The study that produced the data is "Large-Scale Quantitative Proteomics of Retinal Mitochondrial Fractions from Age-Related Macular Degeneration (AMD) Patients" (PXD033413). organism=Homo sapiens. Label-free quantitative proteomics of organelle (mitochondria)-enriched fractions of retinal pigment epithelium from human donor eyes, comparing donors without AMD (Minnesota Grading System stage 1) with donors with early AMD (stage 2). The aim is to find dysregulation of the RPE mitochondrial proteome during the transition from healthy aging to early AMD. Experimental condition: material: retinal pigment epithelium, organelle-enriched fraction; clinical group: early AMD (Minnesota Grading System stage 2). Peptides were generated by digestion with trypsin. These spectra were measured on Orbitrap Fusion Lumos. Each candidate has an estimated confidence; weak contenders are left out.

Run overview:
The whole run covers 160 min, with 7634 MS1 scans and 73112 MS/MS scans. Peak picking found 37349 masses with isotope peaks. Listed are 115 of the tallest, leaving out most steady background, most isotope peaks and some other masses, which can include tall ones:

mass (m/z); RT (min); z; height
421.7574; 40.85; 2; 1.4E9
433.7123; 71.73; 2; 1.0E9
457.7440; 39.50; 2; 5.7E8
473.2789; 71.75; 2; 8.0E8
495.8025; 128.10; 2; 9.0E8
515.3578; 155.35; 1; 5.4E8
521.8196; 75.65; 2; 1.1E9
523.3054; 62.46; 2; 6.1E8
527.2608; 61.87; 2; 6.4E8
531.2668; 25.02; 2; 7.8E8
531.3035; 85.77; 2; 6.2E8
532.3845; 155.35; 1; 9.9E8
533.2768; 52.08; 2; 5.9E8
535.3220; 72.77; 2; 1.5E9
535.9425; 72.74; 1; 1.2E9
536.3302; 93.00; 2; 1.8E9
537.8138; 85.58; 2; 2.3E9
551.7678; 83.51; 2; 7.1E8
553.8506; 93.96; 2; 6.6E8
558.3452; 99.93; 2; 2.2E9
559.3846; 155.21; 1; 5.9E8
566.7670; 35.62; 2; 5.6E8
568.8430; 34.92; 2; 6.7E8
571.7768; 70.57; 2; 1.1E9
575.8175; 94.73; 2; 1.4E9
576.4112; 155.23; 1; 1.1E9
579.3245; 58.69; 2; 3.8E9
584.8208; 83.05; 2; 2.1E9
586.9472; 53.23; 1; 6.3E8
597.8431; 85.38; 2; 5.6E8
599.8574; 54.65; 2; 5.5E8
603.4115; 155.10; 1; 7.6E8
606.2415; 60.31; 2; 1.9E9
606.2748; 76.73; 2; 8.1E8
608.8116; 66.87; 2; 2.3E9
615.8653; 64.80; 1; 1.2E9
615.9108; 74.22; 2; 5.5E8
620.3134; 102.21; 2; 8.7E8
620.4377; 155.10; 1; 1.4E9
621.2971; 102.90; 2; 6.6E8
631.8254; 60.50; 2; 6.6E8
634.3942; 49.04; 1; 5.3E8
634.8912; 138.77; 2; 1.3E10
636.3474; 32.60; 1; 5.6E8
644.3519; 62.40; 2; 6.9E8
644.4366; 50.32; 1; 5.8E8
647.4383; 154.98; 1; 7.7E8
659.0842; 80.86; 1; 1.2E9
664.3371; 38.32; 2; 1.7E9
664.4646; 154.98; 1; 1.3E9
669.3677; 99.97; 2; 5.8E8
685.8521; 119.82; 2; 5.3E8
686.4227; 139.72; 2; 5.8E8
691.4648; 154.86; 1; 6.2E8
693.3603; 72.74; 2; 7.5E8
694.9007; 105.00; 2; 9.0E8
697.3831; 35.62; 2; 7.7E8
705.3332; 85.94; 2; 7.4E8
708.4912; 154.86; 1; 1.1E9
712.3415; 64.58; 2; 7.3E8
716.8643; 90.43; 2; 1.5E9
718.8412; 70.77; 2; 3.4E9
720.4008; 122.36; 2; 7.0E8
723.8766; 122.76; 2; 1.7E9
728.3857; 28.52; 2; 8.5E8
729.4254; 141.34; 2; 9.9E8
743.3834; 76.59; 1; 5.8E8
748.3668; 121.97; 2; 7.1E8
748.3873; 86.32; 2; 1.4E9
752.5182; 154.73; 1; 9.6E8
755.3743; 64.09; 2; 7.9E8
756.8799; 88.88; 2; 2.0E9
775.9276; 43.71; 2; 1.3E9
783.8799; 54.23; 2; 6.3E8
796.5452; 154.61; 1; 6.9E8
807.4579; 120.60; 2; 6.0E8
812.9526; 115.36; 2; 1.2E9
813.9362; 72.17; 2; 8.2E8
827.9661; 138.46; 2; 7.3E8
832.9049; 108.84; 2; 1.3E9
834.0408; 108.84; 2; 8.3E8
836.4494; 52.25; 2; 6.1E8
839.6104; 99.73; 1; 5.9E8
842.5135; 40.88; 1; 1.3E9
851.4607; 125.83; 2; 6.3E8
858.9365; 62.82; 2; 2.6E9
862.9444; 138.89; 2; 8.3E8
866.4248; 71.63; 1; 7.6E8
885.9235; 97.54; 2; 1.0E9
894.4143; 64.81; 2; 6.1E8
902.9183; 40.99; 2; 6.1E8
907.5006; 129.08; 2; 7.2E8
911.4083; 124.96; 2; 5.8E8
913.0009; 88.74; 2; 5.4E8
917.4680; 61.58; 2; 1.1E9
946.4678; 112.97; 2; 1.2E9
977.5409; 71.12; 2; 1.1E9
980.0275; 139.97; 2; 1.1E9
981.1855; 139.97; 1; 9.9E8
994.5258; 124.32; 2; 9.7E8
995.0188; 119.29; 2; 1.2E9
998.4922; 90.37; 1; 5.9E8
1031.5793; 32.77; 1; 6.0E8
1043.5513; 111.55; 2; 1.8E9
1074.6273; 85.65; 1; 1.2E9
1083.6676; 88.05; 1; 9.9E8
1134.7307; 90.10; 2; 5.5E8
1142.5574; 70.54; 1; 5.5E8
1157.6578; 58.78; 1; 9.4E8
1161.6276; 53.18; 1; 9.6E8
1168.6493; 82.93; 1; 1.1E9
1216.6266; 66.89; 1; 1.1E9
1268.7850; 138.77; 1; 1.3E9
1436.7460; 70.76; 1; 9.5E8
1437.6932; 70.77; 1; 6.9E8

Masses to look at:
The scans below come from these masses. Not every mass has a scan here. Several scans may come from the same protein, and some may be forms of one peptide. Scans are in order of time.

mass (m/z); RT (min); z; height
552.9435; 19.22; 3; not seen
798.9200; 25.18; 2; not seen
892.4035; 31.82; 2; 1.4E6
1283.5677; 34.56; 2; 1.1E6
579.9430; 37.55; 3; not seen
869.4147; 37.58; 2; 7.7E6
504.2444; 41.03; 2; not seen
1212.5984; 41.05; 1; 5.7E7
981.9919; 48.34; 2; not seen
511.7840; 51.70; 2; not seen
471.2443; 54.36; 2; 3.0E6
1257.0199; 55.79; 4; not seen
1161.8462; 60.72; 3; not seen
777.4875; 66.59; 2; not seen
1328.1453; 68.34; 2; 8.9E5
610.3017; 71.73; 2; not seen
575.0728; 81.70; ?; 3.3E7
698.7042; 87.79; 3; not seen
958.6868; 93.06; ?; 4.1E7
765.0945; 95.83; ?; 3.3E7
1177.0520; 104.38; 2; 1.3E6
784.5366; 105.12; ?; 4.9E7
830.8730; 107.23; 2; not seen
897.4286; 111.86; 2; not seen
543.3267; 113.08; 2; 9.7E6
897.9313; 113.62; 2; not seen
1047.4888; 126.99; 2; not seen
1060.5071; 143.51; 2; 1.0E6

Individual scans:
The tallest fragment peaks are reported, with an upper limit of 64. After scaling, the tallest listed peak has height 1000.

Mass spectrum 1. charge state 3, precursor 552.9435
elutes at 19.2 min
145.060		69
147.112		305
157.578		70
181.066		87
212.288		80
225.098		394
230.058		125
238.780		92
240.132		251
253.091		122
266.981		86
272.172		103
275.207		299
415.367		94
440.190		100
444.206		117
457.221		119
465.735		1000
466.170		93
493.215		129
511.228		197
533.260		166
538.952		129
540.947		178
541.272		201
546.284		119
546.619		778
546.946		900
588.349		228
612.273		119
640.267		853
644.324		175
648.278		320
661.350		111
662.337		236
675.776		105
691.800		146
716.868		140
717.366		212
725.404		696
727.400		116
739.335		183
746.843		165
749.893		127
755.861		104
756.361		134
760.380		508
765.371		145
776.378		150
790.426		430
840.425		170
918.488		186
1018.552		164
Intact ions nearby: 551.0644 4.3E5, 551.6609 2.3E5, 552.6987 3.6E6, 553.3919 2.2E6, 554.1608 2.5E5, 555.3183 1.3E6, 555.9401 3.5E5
Suggested sequence: HSGASAEVQKEEEKK
How sure: 99%
From: DnaJ homolog subfamily C member 7 (DNAJC7, Q99615)
Peak identities: int SG at 145.06, y_1 at 147.11, b_2 at 225.10, y_2 at 275.21, b_5 at 440.19, b_6-H2O at 493.22, b_6 at 511.23, prec-H2O+++ at 546.95, a_7 at 612.27, b_7 at 640.27, y_5-H2O at 644.32, y_5 at 662.34, b_13++ at 691.80, y_13++ at 716.87, y_13++ isotope at 717.37, b_8 at 739.34, b_14-H2O++ at 746.84, b_14++ at 755.86, b_14++ isotope at 756.36, y_14++ at 760.38, y_6 at 790.43, y_7 at 918.49

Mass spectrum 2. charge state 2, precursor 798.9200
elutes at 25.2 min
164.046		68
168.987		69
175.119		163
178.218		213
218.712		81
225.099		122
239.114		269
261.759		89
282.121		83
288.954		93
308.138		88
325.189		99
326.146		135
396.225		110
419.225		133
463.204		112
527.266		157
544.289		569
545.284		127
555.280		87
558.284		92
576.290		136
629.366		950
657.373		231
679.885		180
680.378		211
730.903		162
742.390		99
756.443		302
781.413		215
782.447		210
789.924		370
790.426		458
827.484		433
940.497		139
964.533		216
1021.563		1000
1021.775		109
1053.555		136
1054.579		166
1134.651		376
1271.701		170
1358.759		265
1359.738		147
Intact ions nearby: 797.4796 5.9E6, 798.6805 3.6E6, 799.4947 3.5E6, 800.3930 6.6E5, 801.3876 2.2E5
Suggested sequence: HTSHLGHAVLPSNAR
How sure: 99%
From: Protein sprouty homolog 1 (SPRY1, O43609)
Peak identities: y_1 at 175.12, int SH at 225.10, b_2 at 239.11, b_3-H2O at 308.14, b_3 at 326.15, b_4 at 463.20, y_5-NH3 at 527.27, y_5 at 544.29, b_5-H2O at 558.28, b_5 at 576.29, y_6 at 657.37, y_7 at 756.44, prec-H2O++ at 789.92, prec-H2O++ isotope at 790.43, y_8 at 827.48, y_9 at 964.53, y_10 at 1021.56, b_10 at 1053.56, y_11 at 1134.65, y_12 at 1271.70

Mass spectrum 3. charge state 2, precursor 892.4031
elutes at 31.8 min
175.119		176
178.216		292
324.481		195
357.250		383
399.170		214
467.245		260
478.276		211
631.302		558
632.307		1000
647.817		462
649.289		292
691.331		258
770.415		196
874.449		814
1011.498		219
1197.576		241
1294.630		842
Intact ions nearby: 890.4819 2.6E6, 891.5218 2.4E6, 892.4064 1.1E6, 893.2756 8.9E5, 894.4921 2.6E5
Suggested sequence: DASESPGENC(cam)QHLLAR
How sure: 90%
From: Tetratricopeptide repeat protein 38 (TTC38, Q5R3I4)
Peak identities: y_1 at 175.12, y_11++ at 647.82, y_12++ at 691.33, y_10 at 1197.58, y_11 at 1294.63

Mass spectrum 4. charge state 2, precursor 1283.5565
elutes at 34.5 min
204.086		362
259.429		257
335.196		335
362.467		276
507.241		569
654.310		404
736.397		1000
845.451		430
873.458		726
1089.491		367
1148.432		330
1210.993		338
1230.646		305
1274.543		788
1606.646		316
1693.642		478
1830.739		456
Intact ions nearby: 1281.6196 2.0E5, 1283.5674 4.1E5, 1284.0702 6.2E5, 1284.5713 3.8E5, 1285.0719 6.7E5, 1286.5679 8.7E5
Suggested sequence: LKDELHHSGWNTC(cam)SSC(cam)FGDSTK
How sure: 90%
From: Methanethiol oxidase (SELENBP1, Q13228)
Peak identities: y_3 at 335.20, y_5 at 507.24, y_6 at 654.31, b_6 at 736.40, b_7 at 873.46, y_10 at 1148.43, prec-H2O++ at 1274.54, y_14 at 1606.65, y_15 at 1693.64, y_16 at 1830.74

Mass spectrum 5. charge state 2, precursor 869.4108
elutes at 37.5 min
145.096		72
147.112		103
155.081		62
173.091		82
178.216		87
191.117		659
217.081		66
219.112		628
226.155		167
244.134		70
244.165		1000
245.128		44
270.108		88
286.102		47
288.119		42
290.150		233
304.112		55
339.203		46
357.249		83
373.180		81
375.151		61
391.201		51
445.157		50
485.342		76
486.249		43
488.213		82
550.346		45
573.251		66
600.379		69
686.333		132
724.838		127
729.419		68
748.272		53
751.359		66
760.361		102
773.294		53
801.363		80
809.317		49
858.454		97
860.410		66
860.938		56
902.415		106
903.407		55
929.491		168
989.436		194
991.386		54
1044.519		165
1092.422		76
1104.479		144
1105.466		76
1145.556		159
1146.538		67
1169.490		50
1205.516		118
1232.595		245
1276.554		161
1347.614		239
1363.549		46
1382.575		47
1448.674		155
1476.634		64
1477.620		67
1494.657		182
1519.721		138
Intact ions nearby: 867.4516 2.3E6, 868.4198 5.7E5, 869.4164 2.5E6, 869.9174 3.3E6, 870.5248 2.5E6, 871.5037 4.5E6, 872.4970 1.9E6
Suggested sequence: AFATDSTDAEEDKIPK
How sure: 99%
From: S-arrestin (SAG, P10523)
Peak identities: int AT-CO at 145.10, y_1 at 147.11, int AT-H2O at 155.08, int AT at 173.09, a_2 at 191.12, int TD at 217.08, b_2 at 219.11, y_2-H2O at 226.16, y_2 at 244.17, int ATD-H2O at 270.11, int TDS-H2O at 286.10, int ATD at 288.12, b_3 at 290.15, int TDS at 304.11, y_3 at 357.25, b_4-H2O at 373.18, int ATDS at 375.15, b_4 at 391.20, int DAEE at 445.16, y_4 at 485.34, b_5-H2O at 488.21, y_5 at 600.38, y_13++ at 724.84, y_6 at 729.42, y_14-H2O++ at 751.36, y_14++ at 760.36, b_8 at 809.32, y_7 at 858.45, prec-H2O++ at 860.41, y_8 at 929.49, b_10-H2O at 991.39, y_9 at 1044.52, y_10 at 1145.56, y_11 at 1232.60, y_12 at 1347.61, b_13-H2O at 1363.55, y_13 at 1448.67, b_14-H2O at 1476.63, b_14-NH3 at 1477.62, b_14 at 1494.66, y_14 at 1519.72

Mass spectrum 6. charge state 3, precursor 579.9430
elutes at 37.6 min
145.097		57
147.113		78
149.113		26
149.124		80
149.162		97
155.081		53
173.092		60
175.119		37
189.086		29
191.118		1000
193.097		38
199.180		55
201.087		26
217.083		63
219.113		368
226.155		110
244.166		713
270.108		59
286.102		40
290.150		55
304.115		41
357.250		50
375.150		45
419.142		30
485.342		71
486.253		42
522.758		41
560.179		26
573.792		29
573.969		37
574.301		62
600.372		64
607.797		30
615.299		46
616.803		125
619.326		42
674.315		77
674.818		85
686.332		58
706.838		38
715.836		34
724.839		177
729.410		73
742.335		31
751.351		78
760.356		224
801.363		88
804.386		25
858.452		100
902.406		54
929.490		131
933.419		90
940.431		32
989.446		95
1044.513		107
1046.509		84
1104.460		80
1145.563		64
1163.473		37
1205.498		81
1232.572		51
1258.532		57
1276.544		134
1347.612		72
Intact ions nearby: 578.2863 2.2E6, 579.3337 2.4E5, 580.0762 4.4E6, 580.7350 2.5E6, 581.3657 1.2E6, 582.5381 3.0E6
Same neutral mass as scan 5, in a different charge state and at about the same time. Recurring here: that scan's y_6, y_7, y_8, y_9, y_10, y_12, y_13++ and y_14++.
Suggested sequence: AFATDSTDAEEDKIPK
How sure: 99%
From: S-arrestin (SAG, P10523)
Peak identities: int AT-CO at 145.10, y_1 at 147.11, int AT-H2O at 155.08, int AT at 173.09, int ST at 189.09, a_2 at 191.12, int AE at 201.09, int TD at 217.08, b_2 at 219.11, y_2-H2O at 226.16, y_2 at 244.17, int TDS-H2O at 286.10, b_3 at 290.15, int TDS at 304.12, y_3 at 357.25, int ATDS at 375.15, int DSTD at 419.14, y_4 at 485.34, int EDKI at 486.25, y_9++ at 522.76, y_5 at 600.37, y_11-H2O++ at 607.80, y_11++ at 616.80, y_12++ at 674.32, y_12++ isotope at 674.82, y_13-H2O++ at 715.84, y_13++ at 724.84, y_6 at 729.41, y_14-H2O++ at 751.35, y_14++ at 760.36, y_7 at 858.45, y_8 at 929.49, y_9 at 1044.51, y_10 at 1145.56, y_12 at 1347.61

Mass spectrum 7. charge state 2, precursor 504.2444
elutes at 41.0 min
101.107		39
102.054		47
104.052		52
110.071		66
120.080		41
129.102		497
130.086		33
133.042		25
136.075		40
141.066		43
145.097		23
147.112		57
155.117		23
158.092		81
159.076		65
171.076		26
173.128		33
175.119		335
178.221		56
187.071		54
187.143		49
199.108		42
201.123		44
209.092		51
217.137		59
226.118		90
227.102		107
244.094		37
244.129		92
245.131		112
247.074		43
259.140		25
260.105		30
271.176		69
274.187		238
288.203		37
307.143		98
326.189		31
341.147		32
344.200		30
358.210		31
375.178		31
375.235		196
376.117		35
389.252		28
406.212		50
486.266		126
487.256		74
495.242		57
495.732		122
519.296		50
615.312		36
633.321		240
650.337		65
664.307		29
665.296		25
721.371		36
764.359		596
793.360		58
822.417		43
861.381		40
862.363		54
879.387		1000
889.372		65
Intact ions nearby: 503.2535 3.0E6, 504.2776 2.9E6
Suggested sequence: KDMEESIR
How sure: 99%
From: Glucosidase 2 subunit beta (PRKCSH, P14314)
Peak identities: a_1 at 101.11, immonium E at 102.05, immonium M at 104.05, y_1-NH3 at 158.09, int SI-CO at 173.13, y_1 at 175.12, int SI at 201.12, b_2-H2O at 226.12, b_2-NH3 at 227.10, b_4-NH3++ at 244.09, b_2 at 244.13, int DM at 247.07, y_2-NH3 at 271.18, y_2 at 288.20, y_3-NH3 at 358.21, y_3 at 375.24, int DME at 376.12, y_4-H2O at 486.27, prec-H2O++ at 495.24, prec-NH3++ at 495.73, y_5-H2O at 615.31, y_5 at 633.32, y_6 at 764.36, y_7-H2O at 861.38, y_7-NH3 at 862.36, y_7 at 879.39

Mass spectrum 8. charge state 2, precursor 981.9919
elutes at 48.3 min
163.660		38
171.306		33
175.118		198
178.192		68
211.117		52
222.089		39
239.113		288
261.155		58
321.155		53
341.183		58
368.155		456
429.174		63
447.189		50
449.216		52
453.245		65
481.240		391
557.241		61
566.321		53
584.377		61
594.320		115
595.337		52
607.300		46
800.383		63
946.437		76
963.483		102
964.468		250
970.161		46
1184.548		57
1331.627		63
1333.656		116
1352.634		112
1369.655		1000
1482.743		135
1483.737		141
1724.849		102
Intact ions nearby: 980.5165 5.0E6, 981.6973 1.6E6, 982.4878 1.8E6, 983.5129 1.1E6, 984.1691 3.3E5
Suggested sequence: THEIIPINVNNNYEHR
How sure: 90%
From: Protein sprouty homolog 1 (SPRY1, O43609)
Peak identities: y_1 at 175.12, a_2 at 211.12, b_2 at 239.11, b_3 at 368.16, a_4 at 453.25, b_4 at 481.24, b_5 at 594.32, y_11-NH3 at 1352.63, y_11 at 1369.66, y_12 at 1482.74, y_12 isotope at 1483.74, y_14 at 1724.85

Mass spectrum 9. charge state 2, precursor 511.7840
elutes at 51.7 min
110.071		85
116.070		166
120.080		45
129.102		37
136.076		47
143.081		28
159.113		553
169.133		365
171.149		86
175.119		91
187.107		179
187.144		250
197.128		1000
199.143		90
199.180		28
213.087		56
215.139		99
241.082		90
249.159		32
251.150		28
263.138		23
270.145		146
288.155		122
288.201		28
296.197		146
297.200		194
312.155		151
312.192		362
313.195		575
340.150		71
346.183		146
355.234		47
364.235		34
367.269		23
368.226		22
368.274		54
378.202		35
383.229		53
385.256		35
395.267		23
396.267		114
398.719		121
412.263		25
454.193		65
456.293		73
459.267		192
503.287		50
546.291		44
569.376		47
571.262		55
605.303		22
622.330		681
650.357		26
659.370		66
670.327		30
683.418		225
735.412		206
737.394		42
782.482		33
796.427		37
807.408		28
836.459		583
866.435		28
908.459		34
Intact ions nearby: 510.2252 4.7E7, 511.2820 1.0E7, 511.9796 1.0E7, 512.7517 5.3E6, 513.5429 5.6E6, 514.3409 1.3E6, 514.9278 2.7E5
Suggested sequence: SVTIYLGNR
How sure: 99%
From: S-arrestin (SAG, P10523)
Peak identities: immonium Y at 136.08, a_2 at 159.11, y_1 at 175.12, b_2 at 187.11, b_3-H2O at 270.15, b_3 at 288.16, y_3 at 346.18, int TIY at 378.20, b_4-H2O at 383.23, y_4 at 459.27, b_5-H2O at 546.29, y_5-NH3 at 605.30, y_5 at 622.33, b_6-H2O at 659.37, y_6 at 735.41, y_7 at 836.46

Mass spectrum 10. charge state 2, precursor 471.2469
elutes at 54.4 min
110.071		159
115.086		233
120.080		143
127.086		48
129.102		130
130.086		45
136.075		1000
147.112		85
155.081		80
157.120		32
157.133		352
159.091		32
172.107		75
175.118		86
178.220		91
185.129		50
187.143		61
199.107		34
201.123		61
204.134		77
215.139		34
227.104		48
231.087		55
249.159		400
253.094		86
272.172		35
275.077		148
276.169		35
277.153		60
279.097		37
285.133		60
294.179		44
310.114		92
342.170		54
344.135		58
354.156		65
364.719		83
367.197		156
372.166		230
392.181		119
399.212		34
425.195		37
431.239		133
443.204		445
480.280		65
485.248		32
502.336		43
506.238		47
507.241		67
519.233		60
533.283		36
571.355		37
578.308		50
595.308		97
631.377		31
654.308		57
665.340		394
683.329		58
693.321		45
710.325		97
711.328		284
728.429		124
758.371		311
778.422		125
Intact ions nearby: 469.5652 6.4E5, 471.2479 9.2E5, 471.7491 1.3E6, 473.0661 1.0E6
Suggested sequence: YLSFHFK
How sure: 99%
From: Biliverdin reductase A (BLVRA, P53004)
Peak identities: immonium H at 110.07, immonium F at 120.08, y_1-H2O at 129.10, y_1-NH3 at 130.09, immonium Y at 136.08, y_1 at 147.11, a_2 at 249.16, y_2-H2O at 276.17, b_2 at 277.15, y_2 at 294.18, int SFH-H2O at 354.16, int SFH at 372.17, y_3 at 431.24, int LSFH at 485.25, int SFHF at 519.23, y_4 at 578.31, y_5 at 665.34, y_6 at 778.42
Probable second peptide in the scan: AIYDIYGK (2+), giving b_2 at 185.13, y_2 at 204.13, y_3 at 367.20, y_4 at 480.28, y_5 at 595.31, y_6 at 758.37

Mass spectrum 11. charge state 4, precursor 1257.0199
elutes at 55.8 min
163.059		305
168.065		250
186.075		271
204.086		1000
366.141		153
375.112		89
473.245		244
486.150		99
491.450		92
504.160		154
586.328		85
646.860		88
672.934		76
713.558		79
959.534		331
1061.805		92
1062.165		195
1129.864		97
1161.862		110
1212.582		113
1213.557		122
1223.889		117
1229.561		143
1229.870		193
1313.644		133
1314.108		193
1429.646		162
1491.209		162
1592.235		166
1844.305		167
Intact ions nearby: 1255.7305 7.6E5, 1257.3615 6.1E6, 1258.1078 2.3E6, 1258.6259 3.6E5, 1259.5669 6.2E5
Suggested sequence: no peptide assigned

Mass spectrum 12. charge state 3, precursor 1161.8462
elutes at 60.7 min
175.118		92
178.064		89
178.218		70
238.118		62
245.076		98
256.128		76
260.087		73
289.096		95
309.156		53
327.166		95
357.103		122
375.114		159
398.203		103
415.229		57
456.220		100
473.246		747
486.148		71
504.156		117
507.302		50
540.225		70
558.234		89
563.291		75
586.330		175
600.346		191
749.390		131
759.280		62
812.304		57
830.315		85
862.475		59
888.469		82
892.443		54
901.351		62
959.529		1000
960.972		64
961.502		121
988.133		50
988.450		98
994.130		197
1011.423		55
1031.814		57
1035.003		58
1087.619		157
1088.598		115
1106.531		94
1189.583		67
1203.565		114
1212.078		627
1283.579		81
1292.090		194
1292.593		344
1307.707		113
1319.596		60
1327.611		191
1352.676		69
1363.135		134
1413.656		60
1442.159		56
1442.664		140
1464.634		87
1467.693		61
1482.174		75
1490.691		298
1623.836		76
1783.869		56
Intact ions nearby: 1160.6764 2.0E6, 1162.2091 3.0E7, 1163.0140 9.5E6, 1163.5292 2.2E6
Suggested sequence: DGSDEPGTAAC(cam)PNGSFHC(cam)TNTGYKPLYIPSNR
How sure: 99%
From: Glucosidase 2 subunit beta (PRKCSH, P14314)
Peak identities: y_1 at 175.12, int PGT-H2O at 238.12, int DE at 245.08, int PGT at 256.13, b_3 at 260.09, int PGTA at 327.17, b_4-H2O at 357.10, b_4 at 375.11, int PGTAA at 398.20, y_4-NH3 at 456.22, y_4 at 473.25, b_5-H2O at 486.15, b_5 at 504.16, int PGTAAC(cam) at 558.23, y_5 at 586.33, y_6 at 749.39, b_8 at 759.28, b_9-H2O at 812.30, b_9 at 830.32, y_7 at 862.48, y_15++ at 892.44, b_10 at 901.35, y_8 at 959.53, y_16++ at 960.97, y_9 at 1087.62, y_19++ at 1106.53, y_21-NH3++ at 1203.57, y_21++ at 1212.08, y_22-NH3++ at 1283.58, y_22++ at 1292.09, y_22++ isotope at 1292.59, y_11 at 1307.71, y_23++ at 1327.61, y_24++ at 1363.14, y_25++ at 1413.66, y_26++ at 1442.16, y_26++ isotope at 1442.66, y_27-NH3++ at 1482.17, y_27++ at 1490.69, y_14 at 1623.84, y_15 at 1783.87

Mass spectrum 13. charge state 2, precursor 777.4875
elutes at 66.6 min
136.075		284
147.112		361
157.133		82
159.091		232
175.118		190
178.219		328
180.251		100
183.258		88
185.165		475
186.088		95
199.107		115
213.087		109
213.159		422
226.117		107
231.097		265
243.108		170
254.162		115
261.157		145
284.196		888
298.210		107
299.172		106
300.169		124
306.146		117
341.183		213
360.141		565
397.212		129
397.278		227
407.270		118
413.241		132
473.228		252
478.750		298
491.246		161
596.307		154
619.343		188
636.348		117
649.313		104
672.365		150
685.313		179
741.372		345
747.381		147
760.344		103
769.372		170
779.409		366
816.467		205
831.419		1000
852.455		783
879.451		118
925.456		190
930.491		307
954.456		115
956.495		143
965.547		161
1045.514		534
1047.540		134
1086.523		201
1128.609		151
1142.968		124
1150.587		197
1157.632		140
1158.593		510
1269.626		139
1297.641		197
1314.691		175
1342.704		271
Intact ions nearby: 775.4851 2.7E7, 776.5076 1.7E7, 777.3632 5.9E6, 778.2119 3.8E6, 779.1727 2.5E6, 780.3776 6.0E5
Suggested sequence: no peptide assigned

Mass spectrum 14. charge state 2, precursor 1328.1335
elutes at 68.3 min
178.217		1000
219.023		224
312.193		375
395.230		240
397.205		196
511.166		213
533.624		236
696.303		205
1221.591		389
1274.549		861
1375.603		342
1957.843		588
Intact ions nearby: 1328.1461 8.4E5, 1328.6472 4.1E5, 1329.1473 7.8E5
Suggested sequence: TLPLTTAPEAGEVTPSDSGGQEDSPAK
How sure: 60%
From: Transforming acidic coiled-coil-containing protein 2 (TACC2, O95359), if the peptide is right
Peak identities: b_3 at 312.19, y_13 at 1274.55, y_14 at 1375.60, y_20 at 1957.84

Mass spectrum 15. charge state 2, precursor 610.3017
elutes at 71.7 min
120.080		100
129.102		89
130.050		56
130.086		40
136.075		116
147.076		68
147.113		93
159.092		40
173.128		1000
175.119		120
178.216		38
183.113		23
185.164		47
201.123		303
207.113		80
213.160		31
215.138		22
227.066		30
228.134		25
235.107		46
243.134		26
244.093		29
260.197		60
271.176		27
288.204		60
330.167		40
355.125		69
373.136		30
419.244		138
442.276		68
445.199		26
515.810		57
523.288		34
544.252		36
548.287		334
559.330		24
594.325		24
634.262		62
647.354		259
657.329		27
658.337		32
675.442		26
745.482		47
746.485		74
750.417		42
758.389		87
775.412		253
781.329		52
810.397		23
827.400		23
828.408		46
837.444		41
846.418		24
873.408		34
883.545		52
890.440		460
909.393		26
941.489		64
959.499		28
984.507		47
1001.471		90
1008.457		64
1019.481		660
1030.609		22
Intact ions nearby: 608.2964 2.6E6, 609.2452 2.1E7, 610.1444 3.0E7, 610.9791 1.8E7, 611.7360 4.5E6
Suggested sequence: SLEDQVEMLR
How sure: 99%
From: Glucosidase 2 subunit beta (PRKCSH, P14314)
Peak identities: a_2 at 173.13, y_1 at 175.12, b_2-H2O at 183.11, b_2 at 201.12, int LE-CO at 215.14, int QV at 228.13, int LE at 243.13, int DQ at 244.09, y_2-NH3 at 271.18, y_2 at 288.20, b_3 at 330.17, int EDQ-H2O at 355.13, int EDQ at 373.14, y_3 at 419.24, y_4 at 548.29, y_5 at 647.35, y_6-NH3 at 758.39, y_6 at 775.41, y_7-NH3 at 873.41, y_7 at 890.44, y_8-H2O at 1001.47, y_8 at 1019.48

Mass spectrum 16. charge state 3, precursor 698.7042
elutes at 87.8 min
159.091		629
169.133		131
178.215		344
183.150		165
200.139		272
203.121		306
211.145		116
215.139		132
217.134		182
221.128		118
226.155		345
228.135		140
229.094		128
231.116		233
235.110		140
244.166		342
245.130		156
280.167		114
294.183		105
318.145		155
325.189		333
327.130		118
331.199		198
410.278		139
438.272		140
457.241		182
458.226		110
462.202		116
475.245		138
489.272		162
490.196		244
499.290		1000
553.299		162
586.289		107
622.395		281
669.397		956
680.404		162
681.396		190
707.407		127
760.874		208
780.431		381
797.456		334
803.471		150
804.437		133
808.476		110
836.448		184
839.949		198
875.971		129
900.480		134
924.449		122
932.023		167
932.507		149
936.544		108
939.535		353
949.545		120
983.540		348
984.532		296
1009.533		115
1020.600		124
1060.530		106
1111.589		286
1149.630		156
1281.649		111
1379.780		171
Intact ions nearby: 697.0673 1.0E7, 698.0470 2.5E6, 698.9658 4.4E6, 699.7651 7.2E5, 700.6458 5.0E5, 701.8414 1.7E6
Suggested sequence: GDPGYPKPISVWQGIPASPK
How sure: 90%
From: Matrix metalloproteinase-15 (MMP15, P51511)
Peak identities: immonium W at 159.09, y_2-H2O at 226.16, y_2 at 244.17, int PGY at 318.15, b_4 at 327.13, y_3 at 331.20, a_5 at 462.20, b_5 at 490.20, y_5 at 499.29, int PKPISV at 622.40, y_7 at 669.40, y_13-H2O++ at 681.40, y_8-NH3 at 780.43, y_8 at 797.46, y_16-NH3++ at 875.97, y_9 at 983.54, b_11 at 1111.59, y_13 at 1379.78

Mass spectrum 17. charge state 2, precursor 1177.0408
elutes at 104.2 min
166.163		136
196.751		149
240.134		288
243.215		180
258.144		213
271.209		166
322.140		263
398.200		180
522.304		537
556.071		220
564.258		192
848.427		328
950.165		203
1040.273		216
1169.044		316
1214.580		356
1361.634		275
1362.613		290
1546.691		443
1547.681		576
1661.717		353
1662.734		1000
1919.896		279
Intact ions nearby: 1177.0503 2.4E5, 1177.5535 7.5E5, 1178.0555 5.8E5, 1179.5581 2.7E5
Suggested sequence: YASIEKN(deam)GEFFMSPNDFVTR
How sure: 60%
From: Electrogenic aspartate/glutamate antiporter SLC25A13, mitochondrial (SLC25A13, Q9UJS0), if the peptide is right
Peak identities: b_3 at 322.14, y_4 at 522.30, b_5 at 564.26, y_7 at 848.43, y_13 at 1546.69, y_13 isotope at 1547.68, y_14 at 1661.72

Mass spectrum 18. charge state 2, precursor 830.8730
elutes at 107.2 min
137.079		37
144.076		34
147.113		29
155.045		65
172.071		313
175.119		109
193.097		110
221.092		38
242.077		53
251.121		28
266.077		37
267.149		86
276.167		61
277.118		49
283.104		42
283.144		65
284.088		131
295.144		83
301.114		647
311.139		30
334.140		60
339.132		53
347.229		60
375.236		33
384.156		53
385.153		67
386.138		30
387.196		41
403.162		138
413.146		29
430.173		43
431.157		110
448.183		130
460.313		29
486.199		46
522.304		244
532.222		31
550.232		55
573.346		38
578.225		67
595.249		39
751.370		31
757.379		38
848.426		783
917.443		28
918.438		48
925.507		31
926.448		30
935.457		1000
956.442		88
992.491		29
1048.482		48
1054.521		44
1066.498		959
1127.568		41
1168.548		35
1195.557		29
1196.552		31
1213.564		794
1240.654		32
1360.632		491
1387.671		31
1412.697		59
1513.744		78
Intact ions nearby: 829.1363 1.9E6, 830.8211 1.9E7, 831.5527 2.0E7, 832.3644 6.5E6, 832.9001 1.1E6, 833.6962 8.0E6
Suggested sequence: NGEFFMSPNDFVTR
How sure: 99%
From: Electrogenic aspartate/glutamate antiporter SLC25A13, mitochondrial (SLC25A13, Q9UJS0)
Peak identities: a_2 at 144.08, b_2-NH3 at 155.05, b_2 at 172.07, y_1 at 175.12, int FF-CO at 267.15, y_2 at 276.17, int EF at 277.12, b_3-H2O at 283.10, b_3-NH3 at 284.09, int FF at 295.14, b_3 at 301.11, int GEF at 334.14, y_3 at 375.24, b_4-H2O at 430.17, b_4-NH3 at 431.16, b_4 at 448.18, y_4 at 522.30, b_5-NH3 at 578.23, b_5 at 595.25, y_6 at 751.37, y_7 at 848.43, y_8-H2O at 917.44, y_8-NH3 at 918.44, y_8 at 935.46, y_9-H2O at 1048.48, y_9 at 1066.50, y_10-H2O at 1195.56, y_10-H2O isotope at 1196.55, y_10 at 1213.56, y_11 at 1360.63

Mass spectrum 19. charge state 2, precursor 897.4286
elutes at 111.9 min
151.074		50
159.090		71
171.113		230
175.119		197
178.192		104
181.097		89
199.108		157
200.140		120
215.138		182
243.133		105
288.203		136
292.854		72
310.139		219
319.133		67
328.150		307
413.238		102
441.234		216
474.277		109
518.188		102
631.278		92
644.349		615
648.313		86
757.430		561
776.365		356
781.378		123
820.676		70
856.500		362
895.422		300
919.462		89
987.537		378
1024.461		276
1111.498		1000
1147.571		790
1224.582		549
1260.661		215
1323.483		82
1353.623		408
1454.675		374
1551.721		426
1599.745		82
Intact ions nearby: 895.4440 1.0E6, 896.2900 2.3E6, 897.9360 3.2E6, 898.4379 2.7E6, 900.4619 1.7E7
Suggested sequence: IEPTELSENC(cam)FWLR
How sure: 99%
From: Protein diaphanous homolog 2 (DIAPH2, O60879)
Peak identities: immonium W at 159.09, int PT-CO at 171.11, y_1 at 175.12, int PT-H2O at 181.10, int PT at 199.11, a_2 at 215.14, b_2 at 243.13, y_2 at 288.20, int EPT-H2O at 310.14, int EPT at 328.15, a_4 at 413.24, b_4 at 441.23, y_3 at 474.28, y_12++ at 776.37, y_5 at 781.38, y_6 at 895.42, y_7 at 1024.46, y_8 at 1111.50, y_9 at 1224.58, y_10 at 1353.62, y_11 at 1454.68, y_12 at 1551.72
Probable second peptide in the scan: FDTGNLC(cam)MVIGGANLGR (2+), giving y_7 at 644.35, y_8 at 757.43, y_9 at 856.50, y_10 at 987.54, y_11 at 1147.57, y_12 at 1260.66

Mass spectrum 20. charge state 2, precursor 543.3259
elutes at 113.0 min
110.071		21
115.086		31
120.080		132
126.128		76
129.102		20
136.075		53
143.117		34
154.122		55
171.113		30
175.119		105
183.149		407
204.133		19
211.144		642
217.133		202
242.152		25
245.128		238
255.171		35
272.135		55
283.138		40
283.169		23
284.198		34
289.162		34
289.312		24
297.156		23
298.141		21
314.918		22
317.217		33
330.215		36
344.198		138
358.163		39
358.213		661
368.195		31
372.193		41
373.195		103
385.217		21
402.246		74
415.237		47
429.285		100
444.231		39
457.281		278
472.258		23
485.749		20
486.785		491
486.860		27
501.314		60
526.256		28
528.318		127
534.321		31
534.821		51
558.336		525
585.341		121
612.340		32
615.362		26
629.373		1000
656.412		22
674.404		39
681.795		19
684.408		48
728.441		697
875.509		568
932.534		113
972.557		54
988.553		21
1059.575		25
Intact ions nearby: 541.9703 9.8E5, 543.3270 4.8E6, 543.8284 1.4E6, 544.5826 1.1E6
Suggested sequence: LPFTPKNIR
How sure: 90%
Lower-ranked matches: LPFTPKINR (5%)
The peaks leave doubt about the order of one residue pair.
From: Signal-induced proliferation-associated 1-like protein 3 (SIPA1L3, O60292)
Peak identities for the leading candidate: immonium F at 120.08, y_1 at 175.12, a_2 at 183.15, b_2 at 211.14, int PF-CO at 217.13, int PF at 245.13, a_3 at 330.22, b_3 at 358.21, y_3-NH3 at 385.22, y_3 at 402.25, y_8++ at 486.79, prec-H2O++ at 534.32, a_6 at 656.41, b_6 at 684.41, y_6 at 728.44, y_7 at 875.51, y_8 at 972.56

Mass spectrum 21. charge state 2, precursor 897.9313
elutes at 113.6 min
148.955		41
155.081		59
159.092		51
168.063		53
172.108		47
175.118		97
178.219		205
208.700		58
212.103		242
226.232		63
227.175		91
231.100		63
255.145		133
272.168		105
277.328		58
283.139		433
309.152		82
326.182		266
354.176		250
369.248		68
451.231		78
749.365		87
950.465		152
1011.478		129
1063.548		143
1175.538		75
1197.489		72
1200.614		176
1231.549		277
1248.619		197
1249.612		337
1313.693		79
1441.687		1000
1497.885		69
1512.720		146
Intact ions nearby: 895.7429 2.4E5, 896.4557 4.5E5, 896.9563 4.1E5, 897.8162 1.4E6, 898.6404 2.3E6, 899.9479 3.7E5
Suggested sequence: PGGAAPLGYDFWYQPR
How sure: 99%
From: Methanethiol oxidase (SELENBP1, Q13228)
Peak identities: b_2 at 155.08, immonium W at 159.09, y_1 at 175.12, b_3 at 212.10, y_2-NH3 at 255.15, y_2 at 272.17, b_4 at 283.14, a_5 at 326.18, b_5 at 354.18, b_6 at 451.23, y_5 at 749.37, y_9 at 1231.55, y_11 at 1441.69, y_12 at 1512.72

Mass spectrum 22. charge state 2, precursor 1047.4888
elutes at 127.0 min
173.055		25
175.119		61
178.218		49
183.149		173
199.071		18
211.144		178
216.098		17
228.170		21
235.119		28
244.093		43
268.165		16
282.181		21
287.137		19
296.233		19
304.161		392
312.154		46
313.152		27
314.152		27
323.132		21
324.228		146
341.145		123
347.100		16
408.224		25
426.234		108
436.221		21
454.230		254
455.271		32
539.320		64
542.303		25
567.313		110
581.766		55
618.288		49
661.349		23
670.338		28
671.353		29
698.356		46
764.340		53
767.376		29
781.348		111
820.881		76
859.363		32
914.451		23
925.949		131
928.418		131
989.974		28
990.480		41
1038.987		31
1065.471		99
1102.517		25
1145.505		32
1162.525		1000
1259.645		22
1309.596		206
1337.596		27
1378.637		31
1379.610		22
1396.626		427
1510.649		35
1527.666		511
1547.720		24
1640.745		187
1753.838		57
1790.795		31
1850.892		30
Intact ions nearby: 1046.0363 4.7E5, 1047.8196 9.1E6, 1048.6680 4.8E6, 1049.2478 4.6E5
Suggested sequence: N(deam)GAPIIMSFPHFYQADER
How sure: 99%
From: Lysosome membrane protein 2 (SCARB2, Q14108)
Peak identities: b_2 at 173.06, y_1 at 175.12, int PI-CO at 183.15, int PI at 211.14, a_3 at 216.10, int PH at 235.12, b_3 at 244.09, int API at 282.18, y_2-NH3 at 287.14, y_2 at 304.16, a_4 at 313.15, b_4-H2O at 323.13, int PII at 324.23, b_4 at 341.15, a_5 at 426.23, b_5-H2O at 436.22, b_5 at 454.23, int PIIM at 455.27, a_6 at 539.32, int PIIMS at 542.30, b_6 at 567.31, y_9++ at 581.77, y_5 at 618.29, b_7 at 698.36, y_12++ at 764.34, b_8-H2O at 767.38, y_6 at 781.35, y_13++ at 820.88, b_9-H2O at 914.45, y_15++ at 925.95, y_7 at 928.42, y_17++ at 989.97, y_17++ isotope at 990.48, prec-NH3++ at 1038.99, y_8 at 1065.47, y_9-NH3 at 1145.51, y_9 at 1162.53, y_10 at 1309.60, y_11-NH3 at 1379.61, y_11 at 1396.63, y_12-NH3 at 1510.65, y_12 at 1527.67, y_13 at 1640.75, y_14 at 1753.84, y_15 at 1850.89

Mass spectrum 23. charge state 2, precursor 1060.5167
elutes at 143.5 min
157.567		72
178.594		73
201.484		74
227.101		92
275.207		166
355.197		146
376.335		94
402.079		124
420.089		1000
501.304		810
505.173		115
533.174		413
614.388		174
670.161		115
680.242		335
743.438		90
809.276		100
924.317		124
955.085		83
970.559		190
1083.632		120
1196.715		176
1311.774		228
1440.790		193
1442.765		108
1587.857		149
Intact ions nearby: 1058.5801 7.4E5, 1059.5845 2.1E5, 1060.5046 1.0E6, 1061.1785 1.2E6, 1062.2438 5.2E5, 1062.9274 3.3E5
Suggested sequence: C(pyrocam)EM(ox)LFEDLLLNEIPEKK
How sure: 75%
From: Protein odr-4 homolog (ODR4, Q5SWX8), if the peptide is right
Peak identities: int PE at 227.10, y_2 at 275.21, int PEK at 355.20, b_3-H2O at 402.08, b_3 at 420.09, y_4 at 501.30, b_4 at 533.17, y_5 at 614.39, b_5 at 680.24, y_6 at 743.44, b_6 at 809.28, b_7 at 924.32, y_8 at 970.56, y_9 at 1083.63, y_10 at 1196.72, y_11 at 1311.77, y_12 at 1440.79, y_13 at 1587.86

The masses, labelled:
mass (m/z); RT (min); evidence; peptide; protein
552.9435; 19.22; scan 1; HSGASAEVQKEEEKK; DNAJC7
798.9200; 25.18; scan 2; HTSHLGHAVLPSNAR; SPRY1
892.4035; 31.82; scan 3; DASESPGENC(cam)QHLLAR; TTC38
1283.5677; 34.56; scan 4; LKDELHHSGWNTC(cam)SSC(cam)FGDSTK; SELENBP1
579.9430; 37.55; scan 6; AFATDSTDAEEDKIPK; SAG
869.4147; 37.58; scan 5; AFATDSTDAEEDKIPK; SAG
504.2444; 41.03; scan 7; KDMEESIR; PRKCSH
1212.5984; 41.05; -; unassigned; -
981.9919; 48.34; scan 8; THEIIPINVNNNYEHR; SPRY1
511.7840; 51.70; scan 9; SVTIYLGNR; SAG
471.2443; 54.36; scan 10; YLSFHFK; BLVRA
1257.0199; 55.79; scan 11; unassigned; -
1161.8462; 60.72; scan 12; DGSDEPGTAAC(cam)PNGSFHC(cam)TNTGYKPLYIPSNR; PRKCSH
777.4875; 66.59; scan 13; unassigned; -
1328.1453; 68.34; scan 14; TLPLTTAPEAGEVTPSDSGGQEDSPAK (uncertain); TACC2, if the peptide is right
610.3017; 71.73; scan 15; SLEDQVEMLR; PRKCSH
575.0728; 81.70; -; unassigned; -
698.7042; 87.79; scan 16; GDPGYPKPISVWQGIPASPK; MMP15
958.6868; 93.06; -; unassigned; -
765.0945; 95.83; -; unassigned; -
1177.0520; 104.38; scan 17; YASIEKN(deam)GEFFMSPNDFVTR (uncertain); SLC25A13, if the peptide is right
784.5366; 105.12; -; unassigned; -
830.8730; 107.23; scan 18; NGEFFMSPNDFVTR; SLC25A13
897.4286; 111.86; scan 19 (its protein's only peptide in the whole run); IEPTELSENC(cam)FWLR; DIAPH2 (rests on one peptide)
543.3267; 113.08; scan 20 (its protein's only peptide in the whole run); LPFTPKNIR; SIPA1L3 (rests on one peptide)
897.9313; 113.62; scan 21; PGGAAPLGYDFWYQPR; SELENBP1
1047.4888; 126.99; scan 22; N(deam)GAPIIMSFPHFYQADER; SCARB2
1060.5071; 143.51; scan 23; C(pyrocam)EM(ox)LFEDLLLNEIPEKK (uncertain); ODR4, if the peptide is right

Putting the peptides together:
- Scans 2 and 8: 2 peptides of Protein sprouty homolog 1 (SPRY1, O43609). These scans cover residues 77-107 of its 319 residues.
- Scans 4 and 21: 2 peptides of Methanethiol oxidase (SELENBP1, Q13228). These scans cover residues 68-89 and 180-195 of its 472 residues.
- Scans 5, 6 and 9: 2 peptides of S-arrestin (SAG, P10523). These scans cover residues 25-33 and 155-170 of its 405 residues.
- Scans 7, 12 and 15: 3 peptides of Glucosidase 2 subunit beta (PRKCSH, P14314). These scans cover residues 60-91, 168-177 and 385-392 of its 528 residues.